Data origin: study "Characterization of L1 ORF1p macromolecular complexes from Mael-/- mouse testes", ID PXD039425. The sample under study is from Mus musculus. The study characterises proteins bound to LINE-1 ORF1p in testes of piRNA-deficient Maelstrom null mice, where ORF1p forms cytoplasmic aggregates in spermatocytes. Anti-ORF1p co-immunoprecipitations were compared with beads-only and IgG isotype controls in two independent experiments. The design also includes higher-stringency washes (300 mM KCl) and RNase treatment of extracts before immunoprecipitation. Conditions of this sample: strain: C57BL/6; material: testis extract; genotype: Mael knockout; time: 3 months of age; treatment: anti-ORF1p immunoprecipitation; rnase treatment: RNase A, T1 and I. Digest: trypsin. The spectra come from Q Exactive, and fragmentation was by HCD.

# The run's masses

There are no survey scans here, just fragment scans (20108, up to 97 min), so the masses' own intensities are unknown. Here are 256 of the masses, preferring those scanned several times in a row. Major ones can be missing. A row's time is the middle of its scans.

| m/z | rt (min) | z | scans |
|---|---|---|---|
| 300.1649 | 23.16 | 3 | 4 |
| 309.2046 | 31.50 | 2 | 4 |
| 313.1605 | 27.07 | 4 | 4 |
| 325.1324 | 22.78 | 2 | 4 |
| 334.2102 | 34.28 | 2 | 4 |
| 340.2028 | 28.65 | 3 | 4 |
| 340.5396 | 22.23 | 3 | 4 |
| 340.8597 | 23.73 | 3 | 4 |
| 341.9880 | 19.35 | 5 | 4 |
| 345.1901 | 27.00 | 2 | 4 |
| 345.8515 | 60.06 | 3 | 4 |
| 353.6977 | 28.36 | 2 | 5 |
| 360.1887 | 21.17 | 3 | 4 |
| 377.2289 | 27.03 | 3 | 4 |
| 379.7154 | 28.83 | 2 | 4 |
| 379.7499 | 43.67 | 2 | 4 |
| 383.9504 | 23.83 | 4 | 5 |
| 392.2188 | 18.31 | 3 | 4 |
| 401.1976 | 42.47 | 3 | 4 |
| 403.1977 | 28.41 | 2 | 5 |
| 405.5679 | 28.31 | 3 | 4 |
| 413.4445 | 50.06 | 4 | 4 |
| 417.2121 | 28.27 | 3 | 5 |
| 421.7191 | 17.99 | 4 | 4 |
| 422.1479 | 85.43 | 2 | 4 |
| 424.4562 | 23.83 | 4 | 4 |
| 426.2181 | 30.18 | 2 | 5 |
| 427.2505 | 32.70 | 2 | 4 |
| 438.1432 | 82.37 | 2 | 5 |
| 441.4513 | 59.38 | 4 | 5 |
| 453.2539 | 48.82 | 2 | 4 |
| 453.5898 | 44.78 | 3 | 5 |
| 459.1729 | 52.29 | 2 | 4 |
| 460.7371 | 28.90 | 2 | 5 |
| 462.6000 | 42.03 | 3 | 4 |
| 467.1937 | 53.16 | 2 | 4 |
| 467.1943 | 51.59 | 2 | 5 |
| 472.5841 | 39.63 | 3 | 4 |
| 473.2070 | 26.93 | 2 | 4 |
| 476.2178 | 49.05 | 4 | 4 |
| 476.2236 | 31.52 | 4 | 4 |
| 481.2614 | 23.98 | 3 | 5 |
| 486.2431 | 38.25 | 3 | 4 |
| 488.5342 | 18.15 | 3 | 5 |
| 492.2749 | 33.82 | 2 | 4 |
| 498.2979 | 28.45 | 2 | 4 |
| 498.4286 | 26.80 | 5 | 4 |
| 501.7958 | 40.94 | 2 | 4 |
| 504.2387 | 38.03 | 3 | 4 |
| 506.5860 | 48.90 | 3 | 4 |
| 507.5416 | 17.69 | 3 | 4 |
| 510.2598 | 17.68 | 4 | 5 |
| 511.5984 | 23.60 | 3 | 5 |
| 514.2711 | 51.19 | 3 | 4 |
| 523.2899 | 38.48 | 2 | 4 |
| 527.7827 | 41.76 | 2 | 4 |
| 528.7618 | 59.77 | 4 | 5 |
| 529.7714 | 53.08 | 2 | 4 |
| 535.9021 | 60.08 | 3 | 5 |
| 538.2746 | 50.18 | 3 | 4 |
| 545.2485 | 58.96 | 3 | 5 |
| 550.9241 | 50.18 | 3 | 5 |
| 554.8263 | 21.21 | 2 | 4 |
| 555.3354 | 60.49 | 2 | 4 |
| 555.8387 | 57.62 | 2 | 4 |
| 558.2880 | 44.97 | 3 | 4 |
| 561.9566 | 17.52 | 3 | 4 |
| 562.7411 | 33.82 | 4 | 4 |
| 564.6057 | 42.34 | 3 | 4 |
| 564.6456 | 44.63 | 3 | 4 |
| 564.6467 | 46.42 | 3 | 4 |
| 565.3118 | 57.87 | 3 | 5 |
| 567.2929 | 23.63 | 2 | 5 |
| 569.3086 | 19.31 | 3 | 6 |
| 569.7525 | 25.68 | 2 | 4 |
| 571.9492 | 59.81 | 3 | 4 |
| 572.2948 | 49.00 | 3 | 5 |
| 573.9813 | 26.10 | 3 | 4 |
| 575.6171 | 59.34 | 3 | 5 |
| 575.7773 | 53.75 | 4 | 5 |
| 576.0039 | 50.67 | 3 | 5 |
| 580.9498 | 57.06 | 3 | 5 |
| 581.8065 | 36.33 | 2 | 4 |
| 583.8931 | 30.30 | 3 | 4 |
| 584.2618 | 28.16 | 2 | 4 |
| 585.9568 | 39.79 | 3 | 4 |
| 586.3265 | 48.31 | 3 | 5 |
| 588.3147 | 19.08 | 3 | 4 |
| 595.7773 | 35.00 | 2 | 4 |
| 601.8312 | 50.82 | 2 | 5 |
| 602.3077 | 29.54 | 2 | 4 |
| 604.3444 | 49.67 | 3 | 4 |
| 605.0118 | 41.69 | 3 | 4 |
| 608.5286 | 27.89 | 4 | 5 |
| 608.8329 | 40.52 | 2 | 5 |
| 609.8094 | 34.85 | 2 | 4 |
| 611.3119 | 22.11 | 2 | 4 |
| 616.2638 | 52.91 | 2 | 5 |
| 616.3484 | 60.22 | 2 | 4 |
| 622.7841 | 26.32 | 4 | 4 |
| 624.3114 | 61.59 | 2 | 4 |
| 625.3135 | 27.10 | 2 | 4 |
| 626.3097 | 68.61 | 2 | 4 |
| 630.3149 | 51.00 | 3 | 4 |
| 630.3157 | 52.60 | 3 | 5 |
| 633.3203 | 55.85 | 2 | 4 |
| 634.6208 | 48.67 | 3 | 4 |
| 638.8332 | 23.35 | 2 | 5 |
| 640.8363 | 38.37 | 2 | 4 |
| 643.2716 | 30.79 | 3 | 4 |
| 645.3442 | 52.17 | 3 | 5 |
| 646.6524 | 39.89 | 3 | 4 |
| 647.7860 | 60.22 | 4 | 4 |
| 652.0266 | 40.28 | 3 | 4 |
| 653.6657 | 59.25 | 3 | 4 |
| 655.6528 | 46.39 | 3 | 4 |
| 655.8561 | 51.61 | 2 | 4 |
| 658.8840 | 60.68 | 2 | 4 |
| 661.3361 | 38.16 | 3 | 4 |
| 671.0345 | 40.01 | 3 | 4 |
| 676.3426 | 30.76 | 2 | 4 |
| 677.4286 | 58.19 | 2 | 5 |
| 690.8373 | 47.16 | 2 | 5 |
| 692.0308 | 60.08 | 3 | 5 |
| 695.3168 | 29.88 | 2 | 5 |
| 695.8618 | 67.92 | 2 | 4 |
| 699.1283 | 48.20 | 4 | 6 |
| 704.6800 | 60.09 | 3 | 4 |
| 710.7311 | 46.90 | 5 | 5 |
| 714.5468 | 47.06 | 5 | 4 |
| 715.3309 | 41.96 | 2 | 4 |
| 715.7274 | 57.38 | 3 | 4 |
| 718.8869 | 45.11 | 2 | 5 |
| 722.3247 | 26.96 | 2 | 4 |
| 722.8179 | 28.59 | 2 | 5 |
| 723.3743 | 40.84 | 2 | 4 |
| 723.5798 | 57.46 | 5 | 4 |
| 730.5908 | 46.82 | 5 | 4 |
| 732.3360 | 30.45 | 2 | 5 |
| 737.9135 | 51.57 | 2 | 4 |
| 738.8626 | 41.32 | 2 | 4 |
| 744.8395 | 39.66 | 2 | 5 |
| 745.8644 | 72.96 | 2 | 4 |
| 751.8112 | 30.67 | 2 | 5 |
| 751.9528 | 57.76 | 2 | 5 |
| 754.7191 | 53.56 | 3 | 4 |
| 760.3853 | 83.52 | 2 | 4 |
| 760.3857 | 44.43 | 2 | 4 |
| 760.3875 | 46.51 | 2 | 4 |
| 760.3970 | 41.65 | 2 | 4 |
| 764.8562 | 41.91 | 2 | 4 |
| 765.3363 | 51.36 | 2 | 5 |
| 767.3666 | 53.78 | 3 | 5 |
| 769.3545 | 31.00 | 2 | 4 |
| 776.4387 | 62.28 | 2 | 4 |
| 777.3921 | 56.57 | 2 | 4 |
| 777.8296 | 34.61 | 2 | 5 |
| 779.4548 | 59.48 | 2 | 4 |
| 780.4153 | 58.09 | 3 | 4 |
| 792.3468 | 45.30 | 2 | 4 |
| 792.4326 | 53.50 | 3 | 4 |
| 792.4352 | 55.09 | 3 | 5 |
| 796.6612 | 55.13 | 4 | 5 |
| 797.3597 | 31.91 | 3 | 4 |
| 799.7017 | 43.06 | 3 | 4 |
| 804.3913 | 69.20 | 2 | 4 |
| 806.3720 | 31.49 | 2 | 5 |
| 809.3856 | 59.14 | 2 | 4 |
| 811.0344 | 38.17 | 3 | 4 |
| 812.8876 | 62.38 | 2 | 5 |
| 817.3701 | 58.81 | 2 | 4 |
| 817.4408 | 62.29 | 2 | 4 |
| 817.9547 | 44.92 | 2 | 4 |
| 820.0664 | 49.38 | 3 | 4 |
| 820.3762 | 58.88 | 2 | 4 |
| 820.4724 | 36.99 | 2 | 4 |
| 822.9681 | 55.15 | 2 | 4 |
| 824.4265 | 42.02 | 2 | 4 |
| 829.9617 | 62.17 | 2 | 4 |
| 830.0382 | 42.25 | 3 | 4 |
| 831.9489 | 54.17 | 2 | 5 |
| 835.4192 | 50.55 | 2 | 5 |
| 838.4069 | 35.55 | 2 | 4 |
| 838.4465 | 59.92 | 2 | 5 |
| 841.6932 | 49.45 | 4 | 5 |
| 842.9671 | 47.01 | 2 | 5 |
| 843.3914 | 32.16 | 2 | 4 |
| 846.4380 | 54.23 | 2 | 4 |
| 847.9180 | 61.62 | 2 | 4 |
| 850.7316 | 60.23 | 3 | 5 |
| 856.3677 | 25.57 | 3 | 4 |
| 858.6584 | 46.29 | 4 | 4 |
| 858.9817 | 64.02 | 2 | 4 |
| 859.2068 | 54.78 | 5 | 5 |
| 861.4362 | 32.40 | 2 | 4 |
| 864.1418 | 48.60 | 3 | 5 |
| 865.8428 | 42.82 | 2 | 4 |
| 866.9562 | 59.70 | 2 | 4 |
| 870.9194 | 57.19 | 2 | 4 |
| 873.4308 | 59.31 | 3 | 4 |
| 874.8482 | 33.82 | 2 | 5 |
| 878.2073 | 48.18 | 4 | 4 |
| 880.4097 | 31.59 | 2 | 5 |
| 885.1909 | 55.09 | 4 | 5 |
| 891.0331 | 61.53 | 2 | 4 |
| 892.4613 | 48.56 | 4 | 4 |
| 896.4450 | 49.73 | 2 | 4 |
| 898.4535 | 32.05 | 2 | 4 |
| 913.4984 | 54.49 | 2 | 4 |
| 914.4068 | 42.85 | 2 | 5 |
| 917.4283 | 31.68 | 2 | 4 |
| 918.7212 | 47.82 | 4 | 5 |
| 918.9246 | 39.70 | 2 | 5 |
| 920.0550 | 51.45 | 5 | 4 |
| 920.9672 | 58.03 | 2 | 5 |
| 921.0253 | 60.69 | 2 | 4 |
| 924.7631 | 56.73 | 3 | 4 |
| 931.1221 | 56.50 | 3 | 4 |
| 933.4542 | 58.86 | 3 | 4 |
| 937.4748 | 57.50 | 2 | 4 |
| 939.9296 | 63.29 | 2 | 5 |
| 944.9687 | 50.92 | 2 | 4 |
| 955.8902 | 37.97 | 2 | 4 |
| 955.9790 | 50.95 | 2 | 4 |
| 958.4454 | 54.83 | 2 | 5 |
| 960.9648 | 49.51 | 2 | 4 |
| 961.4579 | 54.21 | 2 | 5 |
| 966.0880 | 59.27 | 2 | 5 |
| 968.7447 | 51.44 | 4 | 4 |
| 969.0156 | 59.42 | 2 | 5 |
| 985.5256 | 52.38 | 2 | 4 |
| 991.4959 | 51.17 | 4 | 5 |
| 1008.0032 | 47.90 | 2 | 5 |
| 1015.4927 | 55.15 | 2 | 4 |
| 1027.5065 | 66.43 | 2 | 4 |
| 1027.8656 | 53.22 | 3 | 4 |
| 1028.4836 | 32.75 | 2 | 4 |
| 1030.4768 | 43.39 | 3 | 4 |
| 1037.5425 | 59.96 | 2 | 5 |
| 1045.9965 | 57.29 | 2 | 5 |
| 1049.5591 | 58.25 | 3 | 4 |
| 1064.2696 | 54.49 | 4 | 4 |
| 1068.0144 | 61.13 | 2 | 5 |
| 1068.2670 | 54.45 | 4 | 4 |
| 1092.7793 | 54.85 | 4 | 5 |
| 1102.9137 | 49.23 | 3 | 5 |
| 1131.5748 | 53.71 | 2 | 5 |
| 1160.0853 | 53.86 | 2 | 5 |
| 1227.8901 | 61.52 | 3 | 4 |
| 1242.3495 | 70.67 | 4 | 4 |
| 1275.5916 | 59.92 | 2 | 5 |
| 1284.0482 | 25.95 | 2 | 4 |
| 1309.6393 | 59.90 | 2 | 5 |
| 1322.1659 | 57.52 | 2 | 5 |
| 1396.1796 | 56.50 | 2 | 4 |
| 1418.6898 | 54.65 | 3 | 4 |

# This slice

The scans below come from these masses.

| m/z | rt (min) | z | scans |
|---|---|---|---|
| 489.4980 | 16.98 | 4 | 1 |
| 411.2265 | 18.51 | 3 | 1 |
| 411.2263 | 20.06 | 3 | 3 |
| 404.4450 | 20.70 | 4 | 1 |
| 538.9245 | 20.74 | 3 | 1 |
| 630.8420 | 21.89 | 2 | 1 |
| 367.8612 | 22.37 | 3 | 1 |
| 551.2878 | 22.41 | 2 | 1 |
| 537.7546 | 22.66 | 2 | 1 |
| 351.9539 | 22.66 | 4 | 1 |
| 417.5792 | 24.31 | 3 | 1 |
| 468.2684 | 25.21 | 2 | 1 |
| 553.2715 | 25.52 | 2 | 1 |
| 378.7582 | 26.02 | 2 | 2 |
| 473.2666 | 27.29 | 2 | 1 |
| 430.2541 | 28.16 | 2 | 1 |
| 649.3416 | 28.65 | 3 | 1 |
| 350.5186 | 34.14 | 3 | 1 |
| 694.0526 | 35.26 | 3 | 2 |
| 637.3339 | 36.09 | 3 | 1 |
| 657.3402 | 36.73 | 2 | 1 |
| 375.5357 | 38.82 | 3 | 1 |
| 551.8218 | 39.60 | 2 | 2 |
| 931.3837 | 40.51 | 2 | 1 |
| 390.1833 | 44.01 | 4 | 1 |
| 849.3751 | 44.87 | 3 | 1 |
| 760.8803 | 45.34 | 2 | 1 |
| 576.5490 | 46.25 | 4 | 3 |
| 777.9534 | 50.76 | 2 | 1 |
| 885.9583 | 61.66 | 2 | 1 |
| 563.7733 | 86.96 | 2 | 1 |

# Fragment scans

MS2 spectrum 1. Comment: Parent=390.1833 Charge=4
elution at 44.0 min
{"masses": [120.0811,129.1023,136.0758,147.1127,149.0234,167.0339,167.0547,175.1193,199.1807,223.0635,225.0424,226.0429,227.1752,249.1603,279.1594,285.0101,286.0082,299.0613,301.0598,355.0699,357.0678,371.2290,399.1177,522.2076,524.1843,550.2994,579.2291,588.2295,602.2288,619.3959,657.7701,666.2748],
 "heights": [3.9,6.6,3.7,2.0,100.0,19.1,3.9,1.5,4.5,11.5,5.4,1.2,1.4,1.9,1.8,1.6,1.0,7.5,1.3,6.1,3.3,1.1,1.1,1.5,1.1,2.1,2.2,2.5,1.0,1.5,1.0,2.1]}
Peak assignments: 129.10 -> y1-H2O, 199.18 -> a2, 120.08 -> F immonium, 588.23 -> y9^2, 579.23 -> y9-H2O^2, 666.27 -> y11^2, 147.11 -> y1, 522.21 -> y8-NH3^2, 227.18 -> b2, 371.23 -> y3-NH3, 657.77 -> y11-NH3^2
First choice: IIGVDENEDFQLK with a calcium ion in place of two protons (+37.947 Da) (unlocalised)
How sure: long shot
Alternatives: IIGVDENEDFQIK + a calcium ion in place of two protons (+37.947 Da) (site open) (long shot)
The sequence fits with Ile and with Leu.

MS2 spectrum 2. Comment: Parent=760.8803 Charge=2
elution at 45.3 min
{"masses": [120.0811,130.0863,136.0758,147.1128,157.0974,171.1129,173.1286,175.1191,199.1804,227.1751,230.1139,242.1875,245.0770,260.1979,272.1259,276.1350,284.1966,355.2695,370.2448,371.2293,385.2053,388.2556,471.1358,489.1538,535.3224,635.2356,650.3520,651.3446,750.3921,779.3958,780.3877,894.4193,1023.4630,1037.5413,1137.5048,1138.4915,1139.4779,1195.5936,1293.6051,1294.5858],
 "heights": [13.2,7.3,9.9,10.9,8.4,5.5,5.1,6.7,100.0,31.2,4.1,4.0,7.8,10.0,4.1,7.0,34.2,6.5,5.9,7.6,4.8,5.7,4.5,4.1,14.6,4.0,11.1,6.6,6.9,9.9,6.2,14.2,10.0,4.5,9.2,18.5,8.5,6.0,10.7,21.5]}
Peak assignments: 199.18 -> a2, 284.20 -> b3, 227.18 -> b2, 1294.59 -> y11, 1138.49 -> y9, 535.32 -> y4, 894.42 -> y7, 120.08 -> F immonium, 650.35 -> y5, 147.11 -> y1, 1023.46 -> y8, 260.20 -> y2, 779.40 -> y6, 157.10 -> internal GV, 245.08 -> internal DE, 371.23 -> y3-NH3, 130.09 -> y1-NH3, 276.14 -> internal FQ, 370.24 -> y3-H2O, 388.26 -> y3, 171.11 -> internal IG, 385.21 -> internal IGVD, 272.13 -> internal GVD, 242.19 -> y2-H2O
First choice: IIGVDEN[+0.9840]EDFQLK
How sure: likely
Alternatives: IIGVDEN[+0.9840]EDFQIK (long shot)
The sequence fits with Ile and with Leu.

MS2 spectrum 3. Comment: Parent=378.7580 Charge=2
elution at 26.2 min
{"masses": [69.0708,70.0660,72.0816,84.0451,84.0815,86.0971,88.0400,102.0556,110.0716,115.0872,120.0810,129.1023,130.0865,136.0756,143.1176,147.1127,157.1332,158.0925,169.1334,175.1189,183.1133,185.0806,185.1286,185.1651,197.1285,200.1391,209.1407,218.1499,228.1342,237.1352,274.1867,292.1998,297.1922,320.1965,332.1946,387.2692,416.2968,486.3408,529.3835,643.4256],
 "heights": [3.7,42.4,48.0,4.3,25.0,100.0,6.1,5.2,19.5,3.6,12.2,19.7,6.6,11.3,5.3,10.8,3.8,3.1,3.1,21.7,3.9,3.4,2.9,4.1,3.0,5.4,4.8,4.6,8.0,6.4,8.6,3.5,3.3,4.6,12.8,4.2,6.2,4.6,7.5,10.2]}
Peak assignments: 86.10 -> L/I immonium, 84.08 -> K-NH3 immonium, 175.12 -> y1, 643.43 -> y6, 228.13 -> b3, 529.38 -> y4, 416.30 -> y3, 200.14 -> a3, 143.12 -> a2, 158.09 -> y1-NH3
First choice: IGGIKLR
How sure: very likely

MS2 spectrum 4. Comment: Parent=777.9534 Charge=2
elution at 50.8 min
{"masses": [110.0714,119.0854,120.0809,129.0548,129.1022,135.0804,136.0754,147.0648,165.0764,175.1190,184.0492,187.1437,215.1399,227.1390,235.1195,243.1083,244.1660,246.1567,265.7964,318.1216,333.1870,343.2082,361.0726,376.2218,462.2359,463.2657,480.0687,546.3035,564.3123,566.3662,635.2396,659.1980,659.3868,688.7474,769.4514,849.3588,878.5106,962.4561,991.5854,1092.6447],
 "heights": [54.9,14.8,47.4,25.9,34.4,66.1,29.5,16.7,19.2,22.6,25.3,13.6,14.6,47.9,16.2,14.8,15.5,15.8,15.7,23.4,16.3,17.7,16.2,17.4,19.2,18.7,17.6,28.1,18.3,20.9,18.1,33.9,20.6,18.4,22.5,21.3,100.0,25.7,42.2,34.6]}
Peak assignments: 878.51 -> y8, 110.07 -> H immonium, 227.14 -> b2, 991.59 -> y9, 1092.64 -> y10, 546.30 -> b5-H2O, 175.12 -> y1, 659.39 -> b6-H2O, 463.27 -> b4, 564.31 -> b5, 343.21 -> y3, 246.16 -> y2, 215.14 -> internal TL, 187.14 -> internal TL-CO
First choice: [+42.0106]-AIVHTLPVPLEPAR
How sure: near certain

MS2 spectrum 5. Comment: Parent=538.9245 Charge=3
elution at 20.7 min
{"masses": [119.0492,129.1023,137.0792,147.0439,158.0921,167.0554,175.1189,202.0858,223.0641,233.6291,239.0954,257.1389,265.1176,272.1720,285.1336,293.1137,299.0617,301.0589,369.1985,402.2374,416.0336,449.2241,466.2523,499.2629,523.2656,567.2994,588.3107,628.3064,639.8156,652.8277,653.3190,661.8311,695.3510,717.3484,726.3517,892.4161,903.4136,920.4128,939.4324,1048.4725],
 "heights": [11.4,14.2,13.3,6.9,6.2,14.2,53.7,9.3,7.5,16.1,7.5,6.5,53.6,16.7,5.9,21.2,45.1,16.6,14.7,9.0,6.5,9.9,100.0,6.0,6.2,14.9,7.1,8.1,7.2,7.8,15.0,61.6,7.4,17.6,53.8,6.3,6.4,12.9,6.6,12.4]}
Peak assignments: 466.25 -> y4, 661.83 -> y11^2, 726.35 -> y12^2, 175.12 -> y1, 265.12 -> a2, 293.11 -> b2, 717.35 -> y12-H2O^2, 233.63 -> y4^2, 653.32 -> y11-NH3^2, 567.30 -> y5, 369.20 -> y3, 920.41 -> b7, 1048.47 -> b8, 449.22 -> y4-NH3, 652.83 -> y11-H2O^2, 695.35 -> y6, 939.43 -> y8, 892.42 -> a7, 158.09 -> y1-NH3, 499.26 -> internal NLRD
First choice: YENLRDEQTPGHR
How sure: near certain

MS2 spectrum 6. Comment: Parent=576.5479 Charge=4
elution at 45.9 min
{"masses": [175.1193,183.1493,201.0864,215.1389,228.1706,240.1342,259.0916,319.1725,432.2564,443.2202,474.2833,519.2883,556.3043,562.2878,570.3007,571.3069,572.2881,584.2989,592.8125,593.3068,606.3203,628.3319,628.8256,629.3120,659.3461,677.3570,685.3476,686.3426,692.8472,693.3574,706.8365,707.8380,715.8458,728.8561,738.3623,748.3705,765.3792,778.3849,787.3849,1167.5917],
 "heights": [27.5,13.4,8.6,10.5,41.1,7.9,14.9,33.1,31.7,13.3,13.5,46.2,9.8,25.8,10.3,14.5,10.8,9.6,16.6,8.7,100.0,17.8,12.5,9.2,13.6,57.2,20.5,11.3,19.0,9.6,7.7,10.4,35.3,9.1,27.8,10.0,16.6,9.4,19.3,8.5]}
Peak assignments: 606.32 -> y6, 677.36 -> y7, 519.29 -> y5, 319.17 -> y3, 432.26 -> y4, 175.12 -> y1, 685.35 -> b6, 692.85 -> b12^2, 628.33 -> b11^2, 592.81 -> b10^2, 259.09 -> internal EE, 659.35 -> y7-H2O, 443.22 -> b4, 572.29 -> prec-NH3^4, 748.37 -> b13-H2O^2, 556.30 -> b5, 584.30 -> b10-NH3^2, 201.09 -> internal AE, 1167.59 -> b10-NH3, 240.13 -> b2-NH3
First choice: KQADLEKEELAEELASSLSGR
How sure: near certain

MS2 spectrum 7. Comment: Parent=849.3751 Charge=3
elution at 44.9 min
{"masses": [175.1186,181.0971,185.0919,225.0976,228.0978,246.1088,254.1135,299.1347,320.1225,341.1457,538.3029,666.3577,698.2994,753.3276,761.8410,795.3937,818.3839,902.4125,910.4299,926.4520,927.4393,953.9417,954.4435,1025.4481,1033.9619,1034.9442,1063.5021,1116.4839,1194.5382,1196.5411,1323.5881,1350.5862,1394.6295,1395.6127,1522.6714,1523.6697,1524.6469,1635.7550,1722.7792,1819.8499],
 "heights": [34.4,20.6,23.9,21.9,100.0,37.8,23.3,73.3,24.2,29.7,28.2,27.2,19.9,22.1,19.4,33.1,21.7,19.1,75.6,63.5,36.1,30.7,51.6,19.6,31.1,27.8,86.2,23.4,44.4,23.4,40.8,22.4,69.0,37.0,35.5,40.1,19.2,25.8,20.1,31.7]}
Peak assignments: 228.10 -> b3-H2O, 1063.50 -> y8, 910.43 -> y15^2, 299.13 -> b4-H2O, 1394.63 -> y11, 926.45 -> y7, 954.44 -> y16^2 isotope, 1194.54 -> y9, 1323.59 -> y10, 1523.67 -> y12 isotope, 246.11 -> b3, 1522.67 -> y12, 175.12 -> y1, 795.39 -> y6, 1819.85 -> y15, 1033.96 -> y17^2, 953.94 -> y16^2, 538.30 -> y4, 666.36 -> y5, 1635.76 -> y13, 185.09 -> internal SP, 753.33 -> y12-NH3^2, 818.38 -> y13^2, 1722.78 -> y14, 1025.45 -> y17-NH3^2, 761.84 -> y12^2
First choice: SASAYC[+57.0215]SPSLQAEMHMEQSLYR
How sure: near certain

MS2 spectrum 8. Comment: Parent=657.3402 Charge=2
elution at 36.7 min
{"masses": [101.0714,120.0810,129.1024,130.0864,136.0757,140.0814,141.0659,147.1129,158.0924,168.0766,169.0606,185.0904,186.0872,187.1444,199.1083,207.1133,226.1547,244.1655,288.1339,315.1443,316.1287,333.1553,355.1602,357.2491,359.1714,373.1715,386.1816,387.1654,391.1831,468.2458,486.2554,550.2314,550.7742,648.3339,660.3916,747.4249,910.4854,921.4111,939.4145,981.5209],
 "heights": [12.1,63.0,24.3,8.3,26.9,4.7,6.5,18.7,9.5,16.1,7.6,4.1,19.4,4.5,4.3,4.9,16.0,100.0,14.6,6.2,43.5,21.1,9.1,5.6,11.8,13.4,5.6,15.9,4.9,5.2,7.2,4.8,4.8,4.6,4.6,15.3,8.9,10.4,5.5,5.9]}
Peak assignments: 244.17 -> y2, 120.08 -> F immonium, 316.13 -> b3-NH3, 136.08 -> Y immonium, 129.10 -> y1-H2O, 333.16 -> b3, 186.09 -> b2, 147.11 -> y1, 168.08 -> b2-H2O, 226.15 -> y2-H2O, 387.17 -> b4-NH3, 747.42 -> y7, 101.07 -> a1, 158.09 -> a2, 910.49 -> y8, 130.09 -> y1-NH3, 169.06 -> b2-NH3, 315.14 -> b3-H2O, 981.52 -> y9, 357.25 -> y3, 386.18 -> b4-H2O, 939.41 -> b9-H2O, 391.18 -> internal STTT, 550.23 -> b5-NH3, 648.33 -> prec-H2O^2, 660.39 -> y6
First choice: QGFAYSTTTIPK
How sure: near certain

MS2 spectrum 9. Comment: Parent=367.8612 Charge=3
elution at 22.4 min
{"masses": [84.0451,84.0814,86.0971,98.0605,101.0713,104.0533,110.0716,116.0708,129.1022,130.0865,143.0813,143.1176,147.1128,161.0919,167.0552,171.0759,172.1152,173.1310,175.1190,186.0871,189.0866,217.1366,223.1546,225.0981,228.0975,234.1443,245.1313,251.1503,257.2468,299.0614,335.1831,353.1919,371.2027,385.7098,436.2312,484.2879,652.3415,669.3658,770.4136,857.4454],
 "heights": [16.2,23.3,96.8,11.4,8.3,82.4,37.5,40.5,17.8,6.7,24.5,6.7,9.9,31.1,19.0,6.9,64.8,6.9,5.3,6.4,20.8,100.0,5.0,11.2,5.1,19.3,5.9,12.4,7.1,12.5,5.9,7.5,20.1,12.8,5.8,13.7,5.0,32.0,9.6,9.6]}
Peak assignments: 217.14 -> a2, 86.10 -> L/I immonium, 104.05 -> M immonium, 110.07 -> H immonium, 669.37 -> y6, 161.09 -> internal ST-CO, 84.08 -> K-NH3 immonium, 189.09 -> internal ST, 371.20 -> y3, 234.14 -> y2, 129.10 -> y1-H2O, 84.05 -> Q-NH3 immonium, 484.29 -> y4, 385.71 -> y7^2, 251.15 -> internal LH, 225.10 -> internal HS, 147.11 -> y1, 857.45 -> y8, 770.41 -> y7, 101.07 -> Q immonium, 353.19 -> y3-H2O, 171.08 -> internal ST-H2O, 130.09 -> y1-NH3, 186.09 -> internal GQ, 245.13 -> b2, 335.18 -> y6^2, 436.23 -> internal GQLH, 223.15 -> internal LH-CO, 652.34 -> y6-NH3
First choice: MISTGQLHSK
How sure: near certain

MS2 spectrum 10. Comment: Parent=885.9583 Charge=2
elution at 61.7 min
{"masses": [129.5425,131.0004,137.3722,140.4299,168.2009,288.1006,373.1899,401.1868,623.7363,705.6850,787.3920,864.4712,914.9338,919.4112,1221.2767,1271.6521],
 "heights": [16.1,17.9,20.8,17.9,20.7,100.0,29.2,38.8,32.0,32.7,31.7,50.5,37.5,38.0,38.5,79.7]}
Peak assignments: 288.10 -> b2, 1271.65 -> y11, 864.47 -> y8, 401.19 -> b3, 373.19 -> a3
First choice: [+42.0106]-MNLVPYFPPPGQNVR
How sure: very likely

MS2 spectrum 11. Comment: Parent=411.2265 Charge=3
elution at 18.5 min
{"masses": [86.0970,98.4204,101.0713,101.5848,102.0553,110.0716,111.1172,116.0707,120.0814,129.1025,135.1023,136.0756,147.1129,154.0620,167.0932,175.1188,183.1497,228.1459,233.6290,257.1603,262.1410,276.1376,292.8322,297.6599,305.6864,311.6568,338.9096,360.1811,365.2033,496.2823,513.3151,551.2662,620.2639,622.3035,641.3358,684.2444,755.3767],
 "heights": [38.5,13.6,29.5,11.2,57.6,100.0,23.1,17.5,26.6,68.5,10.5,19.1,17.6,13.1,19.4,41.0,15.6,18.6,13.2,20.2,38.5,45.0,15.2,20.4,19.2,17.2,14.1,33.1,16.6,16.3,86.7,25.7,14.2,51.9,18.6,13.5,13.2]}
Peak assignments: 110.07 -> H immonium, 513.32 -> y4, 622.30 -> b5, 276.14 -> b4^2, 175.12 -> y1, 86.10 -> L/I immonium, 360.18 -> b6^2, 101.07 -> Q immonium, 551.27 -> b4, 257.16 -> y4^2, 305.69 -> y5^2, 228.15 -> internal RA, 311.66 -> b5^2, 365.20 -> b3, 496.28 -> y4-NH3
First choice: HRAE[+57.0215]APPLQR
How sure: long shot
Alternatives: [+57.0215]-HRAEAPPLQR (long shot); H[+57.0215]RAEAPPLQR (long shot)
These differ only in where the modification sits.

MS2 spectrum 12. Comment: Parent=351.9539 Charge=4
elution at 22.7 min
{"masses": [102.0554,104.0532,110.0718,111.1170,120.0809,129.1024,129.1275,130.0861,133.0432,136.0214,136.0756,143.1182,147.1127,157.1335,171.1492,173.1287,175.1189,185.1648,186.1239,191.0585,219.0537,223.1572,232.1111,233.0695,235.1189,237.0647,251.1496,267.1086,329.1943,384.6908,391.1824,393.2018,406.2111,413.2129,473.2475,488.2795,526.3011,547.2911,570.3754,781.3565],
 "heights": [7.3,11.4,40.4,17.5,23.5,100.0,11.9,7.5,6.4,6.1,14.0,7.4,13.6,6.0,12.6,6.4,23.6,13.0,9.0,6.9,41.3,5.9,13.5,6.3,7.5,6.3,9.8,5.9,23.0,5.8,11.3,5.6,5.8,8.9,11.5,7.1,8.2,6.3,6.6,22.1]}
Peak assignments: 110.07 -> H immonium, 175.12 -> y1, 781.36 -> y6, 185.16 -> a2, 391.18 -> y6^2, 102.06 -> E immonium, 547.29 -> y9^2
First choice: IVVLAKPEHENR
How sure: very likely

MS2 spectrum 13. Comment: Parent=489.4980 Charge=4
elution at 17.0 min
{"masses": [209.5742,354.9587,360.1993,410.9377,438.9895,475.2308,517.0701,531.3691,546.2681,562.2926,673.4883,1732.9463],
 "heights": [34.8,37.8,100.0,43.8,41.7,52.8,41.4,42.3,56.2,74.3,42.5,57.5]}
Peak assignments: 360.20 -> y4, 562.29 -> b11^2, 546.27 -> y6, 475.23 -> y5
First choice: KPTRPAAASQDSQAADGAGR
How sure: toss-up

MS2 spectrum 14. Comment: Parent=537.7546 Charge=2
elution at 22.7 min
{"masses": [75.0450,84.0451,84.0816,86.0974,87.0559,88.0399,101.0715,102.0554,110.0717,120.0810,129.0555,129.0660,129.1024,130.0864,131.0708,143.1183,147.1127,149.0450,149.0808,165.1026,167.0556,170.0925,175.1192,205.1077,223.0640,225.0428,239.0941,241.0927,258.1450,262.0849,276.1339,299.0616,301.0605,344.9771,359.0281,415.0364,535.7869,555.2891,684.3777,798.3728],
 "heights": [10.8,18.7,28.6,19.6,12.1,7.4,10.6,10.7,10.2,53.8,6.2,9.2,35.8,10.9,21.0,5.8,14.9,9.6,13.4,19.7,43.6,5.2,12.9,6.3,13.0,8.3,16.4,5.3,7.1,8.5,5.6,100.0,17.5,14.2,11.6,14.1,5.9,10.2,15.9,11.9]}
Peak assignments: none
First choice: none found

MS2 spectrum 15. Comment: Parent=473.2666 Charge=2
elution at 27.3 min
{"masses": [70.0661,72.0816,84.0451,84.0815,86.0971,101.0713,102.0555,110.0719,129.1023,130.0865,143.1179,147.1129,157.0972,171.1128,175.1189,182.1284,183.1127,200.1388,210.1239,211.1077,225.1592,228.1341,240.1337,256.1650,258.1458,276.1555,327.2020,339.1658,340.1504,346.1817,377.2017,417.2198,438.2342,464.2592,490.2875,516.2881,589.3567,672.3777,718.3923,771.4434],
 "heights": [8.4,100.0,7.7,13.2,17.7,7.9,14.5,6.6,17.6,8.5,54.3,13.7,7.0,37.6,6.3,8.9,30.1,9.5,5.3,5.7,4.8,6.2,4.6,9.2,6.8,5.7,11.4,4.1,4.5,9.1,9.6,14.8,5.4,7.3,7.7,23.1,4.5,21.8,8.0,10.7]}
Peak assignments: 72.08 -> V immonium, 86.10 -> L/I immonium, 129.10 -> y1-H2O, 102.06 -> E immonium, 147.11 -> y1, 84.08 -> K-NH3 immonium, 377.20 -> y3, 200.14 -> a2, 130.09 -> y1-NH3, 718.39 -> y6, 101.07 -> a1, 84.05 -> E-H2O immonium, 490.29 -> y4, 464.26 -> prec-H2O^2, 258.15 -> y2-H2O, 228.13 -> b2, 211.11 -> b2-NH3, 276.16 -> y2, 438.23 -> b4-H2O, 210.12 -> b2-H2O, 589.36 -> y5, 340.15 -> b3-NH3, 339.17 -> b3-H2O
First choice: QVEVLTEK
How sure: near certain

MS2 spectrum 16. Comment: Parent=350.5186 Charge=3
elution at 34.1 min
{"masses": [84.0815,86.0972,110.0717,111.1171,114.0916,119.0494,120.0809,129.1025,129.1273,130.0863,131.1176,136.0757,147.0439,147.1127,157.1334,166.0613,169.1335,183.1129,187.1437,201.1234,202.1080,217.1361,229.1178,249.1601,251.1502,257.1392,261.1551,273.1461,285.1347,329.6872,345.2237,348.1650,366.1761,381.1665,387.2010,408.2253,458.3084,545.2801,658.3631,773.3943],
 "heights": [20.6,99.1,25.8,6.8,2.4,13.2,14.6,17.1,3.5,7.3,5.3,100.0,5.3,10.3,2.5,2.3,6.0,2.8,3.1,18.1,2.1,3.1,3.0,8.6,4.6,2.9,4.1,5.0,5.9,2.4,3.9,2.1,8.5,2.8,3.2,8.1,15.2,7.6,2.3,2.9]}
Peak assignments: 136.08 -> Y immonium, 86.10 -> L/I immonium, 110.07 -> H immonium, 84.08 -> K-NH3 immonium, 201.12 -> internal ID-CO, 129.10 -> y1-H2O, 120.08 -> F immonium, 147.11 -> y1, 249.16 -> a2, 366.18 -> internal DIH, 408.23 -> y3, 545.28 -> y4, 130.09 -> y1-NH3, 285.13 -> internal HF, 273.15 -> y4^2, 251.15 -> internal IH, 261.16 -> y2, 387.20 -> y6^2, 229.12 -> internal ID, 257.14 -> internal HF-CO, 773.39 -> y6, 329.69 -> y5^2, 658.36 -> y5
First choice: YIDIHFNK
How sure: near certain

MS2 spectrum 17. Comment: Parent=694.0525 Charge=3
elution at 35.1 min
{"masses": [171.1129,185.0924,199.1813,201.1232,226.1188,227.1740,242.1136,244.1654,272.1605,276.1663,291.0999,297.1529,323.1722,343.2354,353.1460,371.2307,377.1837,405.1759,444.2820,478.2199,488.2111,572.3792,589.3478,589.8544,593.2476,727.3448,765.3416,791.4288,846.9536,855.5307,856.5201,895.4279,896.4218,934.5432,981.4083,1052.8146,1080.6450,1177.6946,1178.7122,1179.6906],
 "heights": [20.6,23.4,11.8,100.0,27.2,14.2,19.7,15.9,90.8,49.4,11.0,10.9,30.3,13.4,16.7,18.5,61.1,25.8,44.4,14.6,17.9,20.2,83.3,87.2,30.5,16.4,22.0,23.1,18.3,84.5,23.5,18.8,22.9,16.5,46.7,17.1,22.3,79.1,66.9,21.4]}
Peak assignments: 201.12 -> b2, 272.16 -> b3, 589.85 -> y11^2 isotope, 855.53 -> y8, 589.35 -> y11^2, 1177.69 -> y11, 444.28 -> y4, 323.17 -> internal PPQ, 226.12 -> internal QP, 405.18 -> internal PSGY, 185.09 -> internal PS, 791.43 -> y15^2, 1080.65 -> y10, 171.11 -> internal AV, 572.38 -> y5, 242.11 -> internal PSG, 371.23 -> b4, 846.95 -> y16-NH3^2, 244.17 -> a3, 343.24 -> a4
First choice: SIAVQPSGYPPQPSVKPSIK
How sure: very likely

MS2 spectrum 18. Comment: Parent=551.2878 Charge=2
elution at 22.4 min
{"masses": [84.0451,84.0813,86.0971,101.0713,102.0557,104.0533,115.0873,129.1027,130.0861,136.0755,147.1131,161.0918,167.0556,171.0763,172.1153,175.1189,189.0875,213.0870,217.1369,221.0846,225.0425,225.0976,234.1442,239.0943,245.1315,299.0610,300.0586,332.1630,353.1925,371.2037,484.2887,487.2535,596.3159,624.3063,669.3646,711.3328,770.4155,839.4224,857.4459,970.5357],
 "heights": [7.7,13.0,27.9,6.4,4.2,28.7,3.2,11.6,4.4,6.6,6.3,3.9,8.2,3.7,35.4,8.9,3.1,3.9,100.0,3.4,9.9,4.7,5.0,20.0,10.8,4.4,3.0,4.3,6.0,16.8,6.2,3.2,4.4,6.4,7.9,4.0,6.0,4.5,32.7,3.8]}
Same neutral mass as scan 9, in a different charge state and at about the same time. Recurring here: scan 9's b2, y1, y2, y3, y4, y6, y7 and y8.
Peak assignments: 217.14 -> a2, 857.45 -> y8, 104.05 -> M immonium, 86.10 -> L/I immonium, 371.20 -> y3, 84.08 -> K-NH3 immonium, 129.10 -> y1-H2O, 245.13 -> b2, 669.36 -> y6, 84.05 -> Q-NH3 immonium, 101.07 -> Q immonium, 147.11 -> y1, 484.29 -> y4, 353.19 -> y3-H2O, 770.42 -> y7, 234.14 -> y2, 225.10 -> internal HS, 130.09 -> y1-NH3, 332.16 -> b3, 161.09 -> internal ST-CO, 970.54 -> y9, 171.08 -> internal ST-H2O, 189.09 -> internal ST
First choice: MISTGQLHSK
How sure: near certain

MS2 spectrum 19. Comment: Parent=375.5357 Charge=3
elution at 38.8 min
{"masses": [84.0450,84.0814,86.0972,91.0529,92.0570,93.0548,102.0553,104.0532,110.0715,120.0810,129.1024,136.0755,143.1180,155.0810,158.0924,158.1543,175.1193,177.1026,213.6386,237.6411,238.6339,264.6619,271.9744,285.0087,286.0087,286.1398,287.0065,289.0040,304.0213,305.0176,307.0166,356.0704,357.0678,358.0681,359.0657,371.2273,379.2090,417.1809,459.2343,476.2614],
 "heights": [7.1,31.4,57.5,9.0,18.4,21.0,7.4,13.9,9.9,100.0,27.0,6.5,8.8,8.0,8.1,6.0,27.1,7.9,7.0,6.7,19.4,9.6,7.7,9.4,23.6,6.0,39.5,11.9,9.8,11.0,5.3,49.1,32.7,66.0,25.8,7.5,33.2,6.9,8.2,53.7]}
Peak assignments: 120.08 -> F immonium, 86.10 -> L/I immonium, 476.26 -> y4, 379.21 -> y3, 84.08 -> K-NH3 immonium, 175.12 -> y1, 238.63 -> y4^2, 104.05 -> M immonium, 459.23 -> y4-NH3, 158.09 -> y1-NH3, 371.23 -> b3, 102.06 -> E immonium, 84.05 -> E-H2O immonium
First choice: LKEMFPGFR
How sure: near certain

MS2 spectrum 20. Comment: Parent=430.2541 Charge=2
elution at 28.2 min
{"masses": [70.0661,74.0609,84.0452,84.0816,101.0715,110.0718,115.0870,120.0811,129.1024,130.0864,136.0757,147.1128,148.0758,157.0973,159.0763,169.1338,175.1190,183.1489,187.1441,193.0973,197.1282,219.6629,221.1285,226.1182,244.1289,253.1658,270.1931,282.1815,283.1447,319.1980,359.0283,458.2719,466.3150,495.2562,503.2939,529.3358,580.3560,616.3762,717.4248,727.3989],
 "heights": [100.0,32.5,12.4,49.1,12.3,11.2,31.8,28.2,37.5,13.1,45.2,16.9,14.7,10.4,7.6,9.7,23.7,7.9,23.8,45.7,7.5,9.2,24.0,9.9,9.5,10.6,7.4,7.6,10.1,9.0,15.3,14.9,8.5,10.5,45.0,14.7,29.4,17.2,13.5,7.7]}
Peak assignments: 503.29 -> y4, 74.06 -> T immonium, 115.09 -> a2, 175.12 -> y1, 616.38 -> y5, 717.42 -> y6, 84.05 -> Q-NH3 immonium, 101.07 -> Q immonium, 226.12 -> b3-H2O, 244.13 -> b3
First choice: AATLSLQR
How sure: near certain

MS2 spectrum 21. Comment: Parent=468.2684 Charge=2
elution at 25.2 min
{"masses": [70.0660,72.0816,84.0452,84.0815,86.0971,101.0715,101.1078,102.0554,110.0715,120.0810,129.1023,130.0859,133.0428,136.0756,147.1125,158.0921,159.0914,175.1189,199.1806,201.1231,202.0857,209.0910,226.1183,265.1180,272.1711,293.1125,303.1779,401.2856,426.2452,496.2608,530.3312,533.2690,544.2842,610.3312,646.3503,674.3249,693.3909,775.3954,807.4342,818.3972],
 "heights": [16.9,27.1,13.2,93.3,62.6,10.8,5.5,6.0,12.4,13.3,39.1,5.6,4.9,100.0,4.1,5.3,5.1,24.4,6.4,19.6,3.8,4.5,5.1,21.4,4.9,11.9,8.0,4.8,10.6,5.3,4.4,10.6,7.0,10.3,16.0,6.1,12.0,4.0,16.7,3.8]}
Peak assignments: 136.08 -> Y immonium, 84.08 -> K-NH3 immonium, 86.10 -> L/I immonium, 175.12 -> y1, 807.43 -> y6, 84.05 -> E-H2O immonium, 693.39 -> y5, 102.06 -> E immonium, 101.11 -> a1, 158.09 -> y1-NH3, 226.12 -> b2-NH3, 401.29 -> y3, 530.33 -> y4
First choice: KNYELIR
How sure: near certain

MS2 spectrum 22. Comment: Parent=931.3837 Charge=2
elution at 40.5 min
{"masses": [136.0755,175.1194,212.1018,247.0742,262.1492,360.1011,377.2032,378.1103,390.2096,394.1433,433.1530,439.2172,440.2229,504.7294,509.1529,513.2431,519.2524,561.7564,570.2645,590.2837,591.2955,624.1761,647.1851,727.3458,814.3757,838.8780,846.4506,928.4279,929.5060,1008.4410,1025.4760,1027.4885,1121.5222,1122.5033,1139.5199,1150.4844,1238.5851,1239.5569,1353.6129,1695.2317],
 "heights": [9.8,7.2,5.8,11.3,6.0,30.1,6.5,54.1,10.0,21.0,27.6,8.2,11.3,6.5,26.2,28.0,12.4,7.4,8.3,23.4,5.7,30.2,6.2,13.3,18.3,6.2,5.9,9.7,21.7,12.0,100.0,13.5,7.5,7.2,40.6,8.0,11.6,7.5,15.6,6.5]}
Peak assignments: 1025.48 -> y9, 378.11 -> b3, 1139.52 -> y10, 624.18 -> b5, 360.10 -> b3-H2O, 513.24 -> y9^2, 509.15 -> b4, 590.28 -> y5, 394.14 -> internal FMD, 814.38 -> y7, 1353.61 -> y12, 727.35 -> y6, 519.25 -> y4, 1008.44 -> y9-NH3, 1238.59 -> y11, 247.07 -> internal MD, 390.21 -> y3, 928.43 -> y8, 570.26 -> y10^2, 1121.52 -> y10-H2O, 561.76 -> y10-NH3^2, 175.12 -> y1, 1122.50 -> y10-NH3, 504.73 -> y9-NH3^2, 262.15 -> y2, 212.10 -> internal NP
First choice: C[+39.9949]SFMDVNPNSHAEQSR
How sure: likely

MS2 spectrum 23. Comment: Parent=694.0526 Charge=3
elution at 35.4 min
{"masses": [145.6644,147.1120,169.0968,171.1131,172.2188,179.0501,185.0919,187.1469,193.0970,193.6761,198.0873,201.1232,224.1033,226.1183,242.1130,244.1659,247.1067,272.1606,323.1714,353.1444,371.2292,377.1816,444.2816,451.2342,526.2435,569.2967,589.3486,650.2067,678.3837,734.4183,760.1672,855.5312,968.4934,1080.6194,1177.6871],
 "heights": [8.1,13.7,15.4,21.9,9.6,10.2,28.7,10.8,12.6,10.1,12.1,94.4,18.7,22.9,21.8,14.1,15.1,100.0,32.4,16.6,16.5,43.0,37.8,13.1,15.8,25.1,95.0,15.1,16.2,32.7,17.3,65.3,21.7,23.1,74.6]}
The same precursor as scan 17 and at about the same time. The peaks in common include scan 17's b2, b3, b4, y4, y8, y11 and y11^2.
Peak assignments: 272.16 -> b3, 589.35 -> y11^2, 201.12 -> b2, 1177.69 -> y11, 855.53 -> y8, 444.28 -> y4, 323.17 -> internal PPQ, 185.09 -> internal PS, 226.12 -> internal QP, 171.11 -> internal AV, 242.11 -> internal PSG, 224.10 -> internal PSG-H2O, 371.23 -> b4, 244.17 -> a3, 147.11 -> y1
First choice: SIAVQPSGYPPQPSVKPSIK
How sure: very likely

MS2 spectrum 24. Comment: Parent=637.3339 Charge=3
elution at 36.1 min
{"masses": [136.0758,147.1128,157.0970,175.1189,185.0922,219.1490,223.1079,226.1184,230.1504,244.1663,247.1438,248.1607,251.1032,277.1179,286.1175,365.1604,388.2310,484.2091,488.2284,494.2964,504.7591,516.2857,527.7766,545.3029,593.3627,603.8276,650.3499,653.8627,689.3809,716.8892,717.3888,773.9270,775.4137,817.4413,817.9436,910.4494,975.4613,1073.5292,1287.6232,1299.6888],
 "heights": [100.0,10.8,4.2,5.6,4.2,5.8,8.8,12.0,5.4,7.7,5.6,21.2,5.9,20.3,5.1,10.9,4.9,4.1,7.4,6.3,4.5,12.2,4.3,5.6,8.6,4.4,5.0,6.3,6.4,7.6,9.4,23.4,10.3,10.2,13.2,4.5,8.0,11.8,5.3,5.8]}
Peak assignments: 136.08 -> Y immonium, 773.93 -> y13^2, 248.16 -> y2, 277.12 -> b2, 817.94 -> y14^2 isotope, 516.29 -> y13^3, 226.12 -> internal PQ, 147.11 -> y1, 817.44 -> y14^2, 717.39 -> y12-NH3^2 isotope, 223.11 -> internal YS-CO, 593.36 -> y5, 716.89 -> y12-NH3^2, 488.23 -> b8^2, 494.30 -> y4, 251.10 -> internal YS, 219.15 -> internal VF-CO, 247.14 -> internal VF, 230.15 -> y2-H2O, 157.10 -> internal SP-CO, 185.09 -> internal SP
First choice: [+42.0106]-AYSPQEEKDKVVFVTK
How sure: very likely

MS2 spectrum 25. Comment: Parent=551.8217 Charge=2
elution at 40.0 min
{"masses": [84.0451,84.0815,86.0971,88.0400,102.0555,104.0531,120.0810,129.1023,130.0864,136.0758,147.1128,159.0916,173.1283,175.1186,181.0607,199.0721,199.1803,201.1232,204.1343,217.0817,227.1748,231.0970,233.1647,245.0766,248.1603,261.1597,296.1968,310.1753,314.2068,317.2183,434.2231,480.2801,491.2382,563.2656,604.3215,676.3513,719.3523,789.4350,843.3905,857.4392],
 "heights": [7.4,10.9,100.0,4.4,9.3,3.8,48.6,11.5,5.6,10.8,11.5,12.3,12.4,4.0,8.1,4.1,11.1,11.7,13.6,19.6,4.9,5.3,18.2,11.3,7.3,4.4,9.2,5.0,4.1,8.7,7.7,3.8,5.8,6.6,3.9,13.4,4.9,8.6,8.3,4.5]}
Peak assignments: 86.10 -> L/I immonium, 676.35 -> y6, 173.13 -> a2, 201.12 -> b2, 129.10 -> y1-H2O, 147.11 -> y1, 199.18 -> internal II-CO, 84.08 -> K-NH3 immonium, 102.06 -> E immonium, 296.20 -> b3-H2O, 789.44 -> y7, 434.22 -> y4, 84.05 -> E-H2O immonium, 248.16 -> y2, 563.27 -> y5, 130.09 -> y1-NH3, 231.10 -> internal ET, 227.17 -> internal II, 314.21 -> b3
First choice: LSIIIEGETK
How sure: near certain

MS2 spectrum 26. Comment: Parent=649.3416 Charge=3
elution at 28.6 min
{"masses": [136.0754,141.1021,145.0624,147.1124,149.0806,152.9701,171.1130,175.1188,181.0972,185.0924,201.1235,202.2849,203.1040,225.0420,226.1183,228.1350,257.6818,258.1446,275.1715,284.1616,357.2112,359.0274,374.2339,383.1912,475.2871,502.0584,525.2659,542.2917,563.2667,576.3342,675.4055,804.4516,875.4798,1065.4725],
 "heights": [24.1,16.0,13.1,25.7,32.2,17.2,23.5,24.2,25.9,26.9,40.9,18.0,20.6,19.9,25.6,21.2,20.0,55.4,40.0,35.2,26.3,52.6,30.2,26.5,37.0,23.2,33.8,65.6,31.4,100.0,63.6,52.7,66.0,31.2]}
Peak assignments: 576.33 -> y5, 875.48 -> y8, 542.29 -> b5, 675.41 -> y6, 258.14 -> y2-NH3, 804.45 -> y7, 201.12 -> internal VT, 275.17 -> y2, 475.29 -> y4, 525.27 -> b5-NH3, 563.27 -> b11-NH3^2, 374.23 -> y3, 185.09 -> internal TT-H2O, 357.21 -> b3, 147.11 -> y1, 226.12 -> b2-H2O, 171.11 -> internal IG, 228.14 -> internal VQ, 203.10 -> internal TT
First choice: KDIGQPTTTEAEVTTVQK
How sure: near certain

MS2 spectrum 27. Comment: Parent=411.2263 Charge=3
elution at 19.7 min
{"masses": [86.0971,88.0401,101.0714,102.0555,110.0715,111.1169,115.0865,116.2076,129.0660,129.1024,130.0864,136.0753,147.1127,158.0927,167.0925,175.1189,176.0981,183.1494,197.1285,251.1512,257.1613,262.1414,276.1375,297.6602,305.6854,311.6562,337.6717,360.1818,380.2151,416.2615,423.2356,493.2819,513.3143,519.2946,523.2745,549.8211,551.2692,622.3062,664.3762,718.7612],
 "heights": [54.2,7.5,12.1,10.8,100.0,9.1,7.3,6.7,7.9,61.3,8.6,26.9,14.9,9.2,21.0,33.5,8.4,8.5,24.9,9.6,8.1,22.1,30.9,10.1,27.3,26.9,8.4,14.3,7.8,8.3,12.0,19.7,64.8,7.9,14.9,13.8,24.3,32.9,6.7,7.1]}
Peak assignments: 110.07 -> H immonium, 513.31 -> y4, 86.10 -> L/I immonium, 175.12 -> y1, 622.31 -> b5, 276.14 -> b4^2, 305.69 -> y5^2, 311.66 -> b5^2, 551.27 -> b4, 167.09 -> a1, 523.27 -> a4, 360.18 -> b6^2, 101.07 -> Q immonium, 102.06 -> E immonium, 158.09 -> y1-NH3, 176.10 -> b2^2, 416.26 -> y3, 257.16 -> y4^2, 519.29 -> y9^2, 664.38 -> y6-NH3
First choice: [+57.0215]-HRAEAPPLQR
How sure: toss-up
Alternatives: H[+57.0215]RAEAPPLQR (long shot)
These differ only in where the modification sits.

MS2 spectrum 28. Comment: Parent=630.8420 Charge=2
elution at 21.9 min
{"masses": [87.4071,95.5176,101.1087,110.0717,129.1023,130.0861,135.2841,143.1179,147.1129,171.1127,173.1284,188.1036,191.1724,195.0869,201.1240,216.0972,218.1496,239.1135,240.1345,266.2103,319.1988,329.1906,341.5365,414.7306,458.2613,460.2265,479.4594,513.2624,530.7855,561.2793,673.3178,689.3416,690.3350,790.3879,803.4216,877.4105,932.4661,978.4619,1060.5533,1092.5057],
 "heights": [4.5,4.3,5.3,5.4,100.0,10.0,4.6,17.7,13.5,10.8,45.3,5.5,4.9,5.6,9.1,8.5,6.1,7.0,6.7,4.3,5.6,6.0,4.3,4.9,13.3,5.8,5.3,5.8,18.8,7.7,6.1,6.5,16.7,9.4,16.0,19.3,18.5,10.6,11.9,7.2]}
Peak assignments: 129.10 -> y1-H2O, 173.13 -> a2, 530.79 -> y9^2, 932.47 -> y8, 690.34 -> y6, 803.42 -> y7, 147.11 -> y1, 458.26 -> b4, 1060.55 -> y9, 130.09 -> y1-NH3, 201.12 -> b2, 216.10 -> internal NT, 218.15 -> y2, 673.32 -> y6-NH3, 513.26 -> b9-H2O^2, 319.20 -> y3, 188.10 -> internal NT-CO, 101.11 -> K immonium, 414.73 -> b7^2
First choice: SLKEIQENTAK
How sure: near certain

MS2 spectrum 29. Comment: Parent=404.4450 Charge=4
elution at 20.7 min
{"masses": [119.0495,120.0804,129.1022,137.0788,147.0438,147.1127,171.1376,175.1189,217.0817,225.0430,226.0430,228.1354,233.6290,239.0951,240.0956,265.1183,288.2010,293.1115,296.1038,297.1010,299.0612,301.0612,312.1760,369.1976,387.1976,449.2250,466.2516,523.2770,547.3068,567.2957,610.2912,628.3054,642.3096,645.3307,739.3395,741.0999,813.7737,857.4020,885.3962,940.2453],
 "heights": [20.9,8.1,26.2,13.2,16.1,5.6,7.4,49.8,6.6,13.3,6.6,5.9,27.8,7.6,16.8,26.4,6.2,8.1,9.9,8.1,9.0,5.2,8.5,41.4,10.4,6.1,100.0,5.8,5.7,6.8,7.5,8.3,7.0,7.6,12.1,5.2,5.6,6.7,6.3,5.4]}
Same neutral mass as scan 5, at another charge and at about the same time. The peaks in common include that scan's b2, y1, y3, y4, y4^2 and y5.
Peak assignments: 466.25 -> y4, 175.12 -> y1, 369.20 -> y3, 233.63 -> y4^2, 265.12 -> a2, 312.18 -> y2, 293.11 -> b2, 567.30 -> y5, 449.23 -> y4-NH3, 228.14 -> internal NL
First choice: YENLRDEQTPGHR
How sure: near certain

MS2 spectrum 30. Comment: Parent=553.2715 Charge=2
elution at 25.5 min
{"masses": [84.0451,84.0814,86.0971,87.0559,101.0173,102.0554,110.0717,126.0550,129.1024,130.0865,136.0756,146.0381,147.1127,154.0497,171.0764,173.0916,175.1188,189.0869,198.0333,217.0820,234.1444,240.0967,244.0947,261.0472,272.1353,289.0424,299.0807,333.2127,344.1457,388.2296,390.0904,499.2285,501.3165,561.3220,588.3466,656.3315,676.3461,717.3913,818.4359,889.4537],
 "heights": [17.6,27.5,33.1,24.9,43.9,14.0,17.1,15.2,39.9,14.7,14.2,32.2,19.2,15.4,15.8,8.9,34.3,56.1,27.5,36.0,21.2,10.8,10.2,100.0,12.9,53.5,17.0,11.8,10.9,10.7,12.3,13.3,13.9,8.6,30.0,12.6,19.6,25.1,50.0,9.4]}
Peak assignments: 189.09 -> a2, 129.10 -> y1-H2O, 217.08 -> b2, 84.08 -> K-NH3 immonium, 87.06 -> N immonium, 234.14 -> y2, 676.35 -> y6, 147.11 -> y1, 84.05 -> E-H2O immonium, 130.09 -> y1-NH3, 102.06 -> E immonium, 333.21 -> y3, 344.15 -> internal DVE, 889.45 -> y8, 561.32 -> y5
First choice: SENVDVEVSK
How sure: near certain

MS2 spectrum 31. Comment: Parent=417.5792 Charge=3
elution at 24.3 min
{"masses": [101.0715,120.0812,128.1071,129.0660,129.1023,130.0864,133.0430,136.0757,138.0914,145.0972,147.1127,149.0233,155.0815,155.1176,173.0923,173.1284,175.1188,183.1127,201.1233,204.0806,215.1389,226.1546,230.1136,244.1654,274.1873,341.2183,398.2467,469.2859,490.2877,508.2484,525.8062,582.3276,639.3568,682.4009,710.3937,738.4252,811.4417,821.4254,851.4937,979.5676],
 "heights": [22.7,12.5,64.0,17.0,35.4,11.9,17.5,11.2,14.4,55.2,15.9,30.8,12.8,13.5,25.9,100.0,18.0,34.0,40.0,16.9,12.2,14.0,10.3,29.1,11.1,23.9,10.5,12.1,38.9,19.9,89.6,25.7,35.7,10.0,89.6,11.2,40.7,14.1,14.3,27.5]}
Peak assignments: 173.13 -> a2, 525.81 -> y11^2, 145.10 -> internal TA-CO, 201.12 -> b2, 490.29 -> y10^2, 129.10 -> y1-H2O, 183.11 -> b2-H2O, 244.17 -> y2, 979.57 -> y10, 173.09 -> internal TA, 582.33 -> y6, 341.22 -> y3, 101.07 -> internal AG-CO, 129.07 -> internal AG, 147.11 -> y1, 226.15 -> y2-H2O, 155.08 -> internal GP, 130.09 -> y1-NH3, 738.43 -> y7, 230.11 -> internal TAG
First choice: VTAGALRPSGPPK
How sure: near certain

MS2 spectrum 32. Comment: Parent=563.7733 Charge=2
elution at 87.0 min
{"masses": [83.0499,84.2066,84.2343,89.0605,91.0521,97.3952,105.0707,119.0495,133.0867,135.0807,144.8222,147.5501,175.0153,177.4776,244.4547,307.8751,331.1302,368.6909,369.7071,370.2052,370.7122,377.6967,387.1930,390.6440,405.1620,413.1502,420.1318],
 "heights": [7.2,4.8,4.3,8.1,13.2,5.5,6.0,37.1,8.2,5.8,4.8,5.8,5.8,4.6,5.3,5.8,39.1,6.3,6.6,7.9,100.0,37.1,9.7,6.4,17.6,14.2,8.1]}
Peak assignments: none
First choice: no peptide assigned

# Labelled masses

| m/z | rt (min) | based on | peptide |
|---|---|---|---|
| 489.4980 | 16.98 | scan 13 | KPTRPAAASQDSQAADGAGR (uncertain) |
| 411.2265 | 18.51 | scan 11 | HRAE[+57.0215]APPLQR (only a guess) |
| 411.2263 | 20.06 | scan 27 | [+57.0215]-HRAEAPPLQR (site uncertain) |
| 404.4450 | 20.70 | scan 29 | YENLRDEQTPGHR |
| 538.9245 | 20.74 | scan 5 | YENLRDEQTPGHR |
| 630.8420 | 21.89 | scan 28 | SLKEIQENTAK |
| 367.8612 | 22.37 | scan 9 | MISTGQLHSK |
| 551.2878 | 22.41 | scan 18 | MISTGQLHSK |
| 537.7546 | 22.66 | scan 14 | unknown |
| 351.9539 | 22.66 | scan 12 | IVVLAKPEHENR |
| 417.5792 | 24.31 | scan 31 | VTAGALRPSGPPK |
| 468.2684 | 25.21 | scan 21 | KNYELIR |
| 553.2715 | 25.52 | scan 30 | SENVDVEVSK |
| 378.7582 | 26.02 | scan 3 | IGGIKLR |
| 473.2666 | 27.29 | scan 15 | QVEVLTEK |
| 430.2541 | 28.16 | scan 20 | AATLSLQR |
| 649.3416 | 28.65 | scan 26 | KDIGQPTTTEAEVTTVQK |
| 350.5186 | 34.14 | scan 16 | YIDIHFNK |
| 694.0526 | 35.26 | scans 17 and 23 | SIAVQPSGYPPQPSVKPSIK |
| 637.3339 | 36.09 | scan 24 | [+42.0106]-AYSPQEEKDKVVFVTK |
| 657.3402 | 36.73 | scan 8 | QGFAYSTTTIPK |
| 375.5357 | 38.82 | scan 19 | LKEMFPGFR |
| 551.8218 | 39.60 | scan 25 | LSIIIEGETK |
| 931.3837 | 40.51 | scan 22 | C[+39.9949]SFMDVNPNSHAEQSR (uncertain) |
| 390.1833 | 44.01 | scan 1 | IIGVDENEDFQLK, carrying a calcium ion in place of two protons (+37.947 Da) at an undetermined site (only a guess) |
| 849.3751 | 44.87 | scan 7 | SASAYC[+57.0215]SPSLQAEMHMEQSLYR |
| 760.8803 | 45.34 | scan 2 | IIGVDEN[+0.9840]EDFQLK (I or L uncertain) |
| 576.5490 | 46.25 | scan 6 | KQADLEKEELAEELASSLSGR |
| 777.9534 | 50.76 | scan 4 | [+42.0106]-AIVHTLPVPLEPAR |
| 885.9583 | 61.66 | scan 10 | [+42.0106]-MNLVPYFPPPGQNVR |
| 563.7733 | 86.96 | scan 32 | unknown |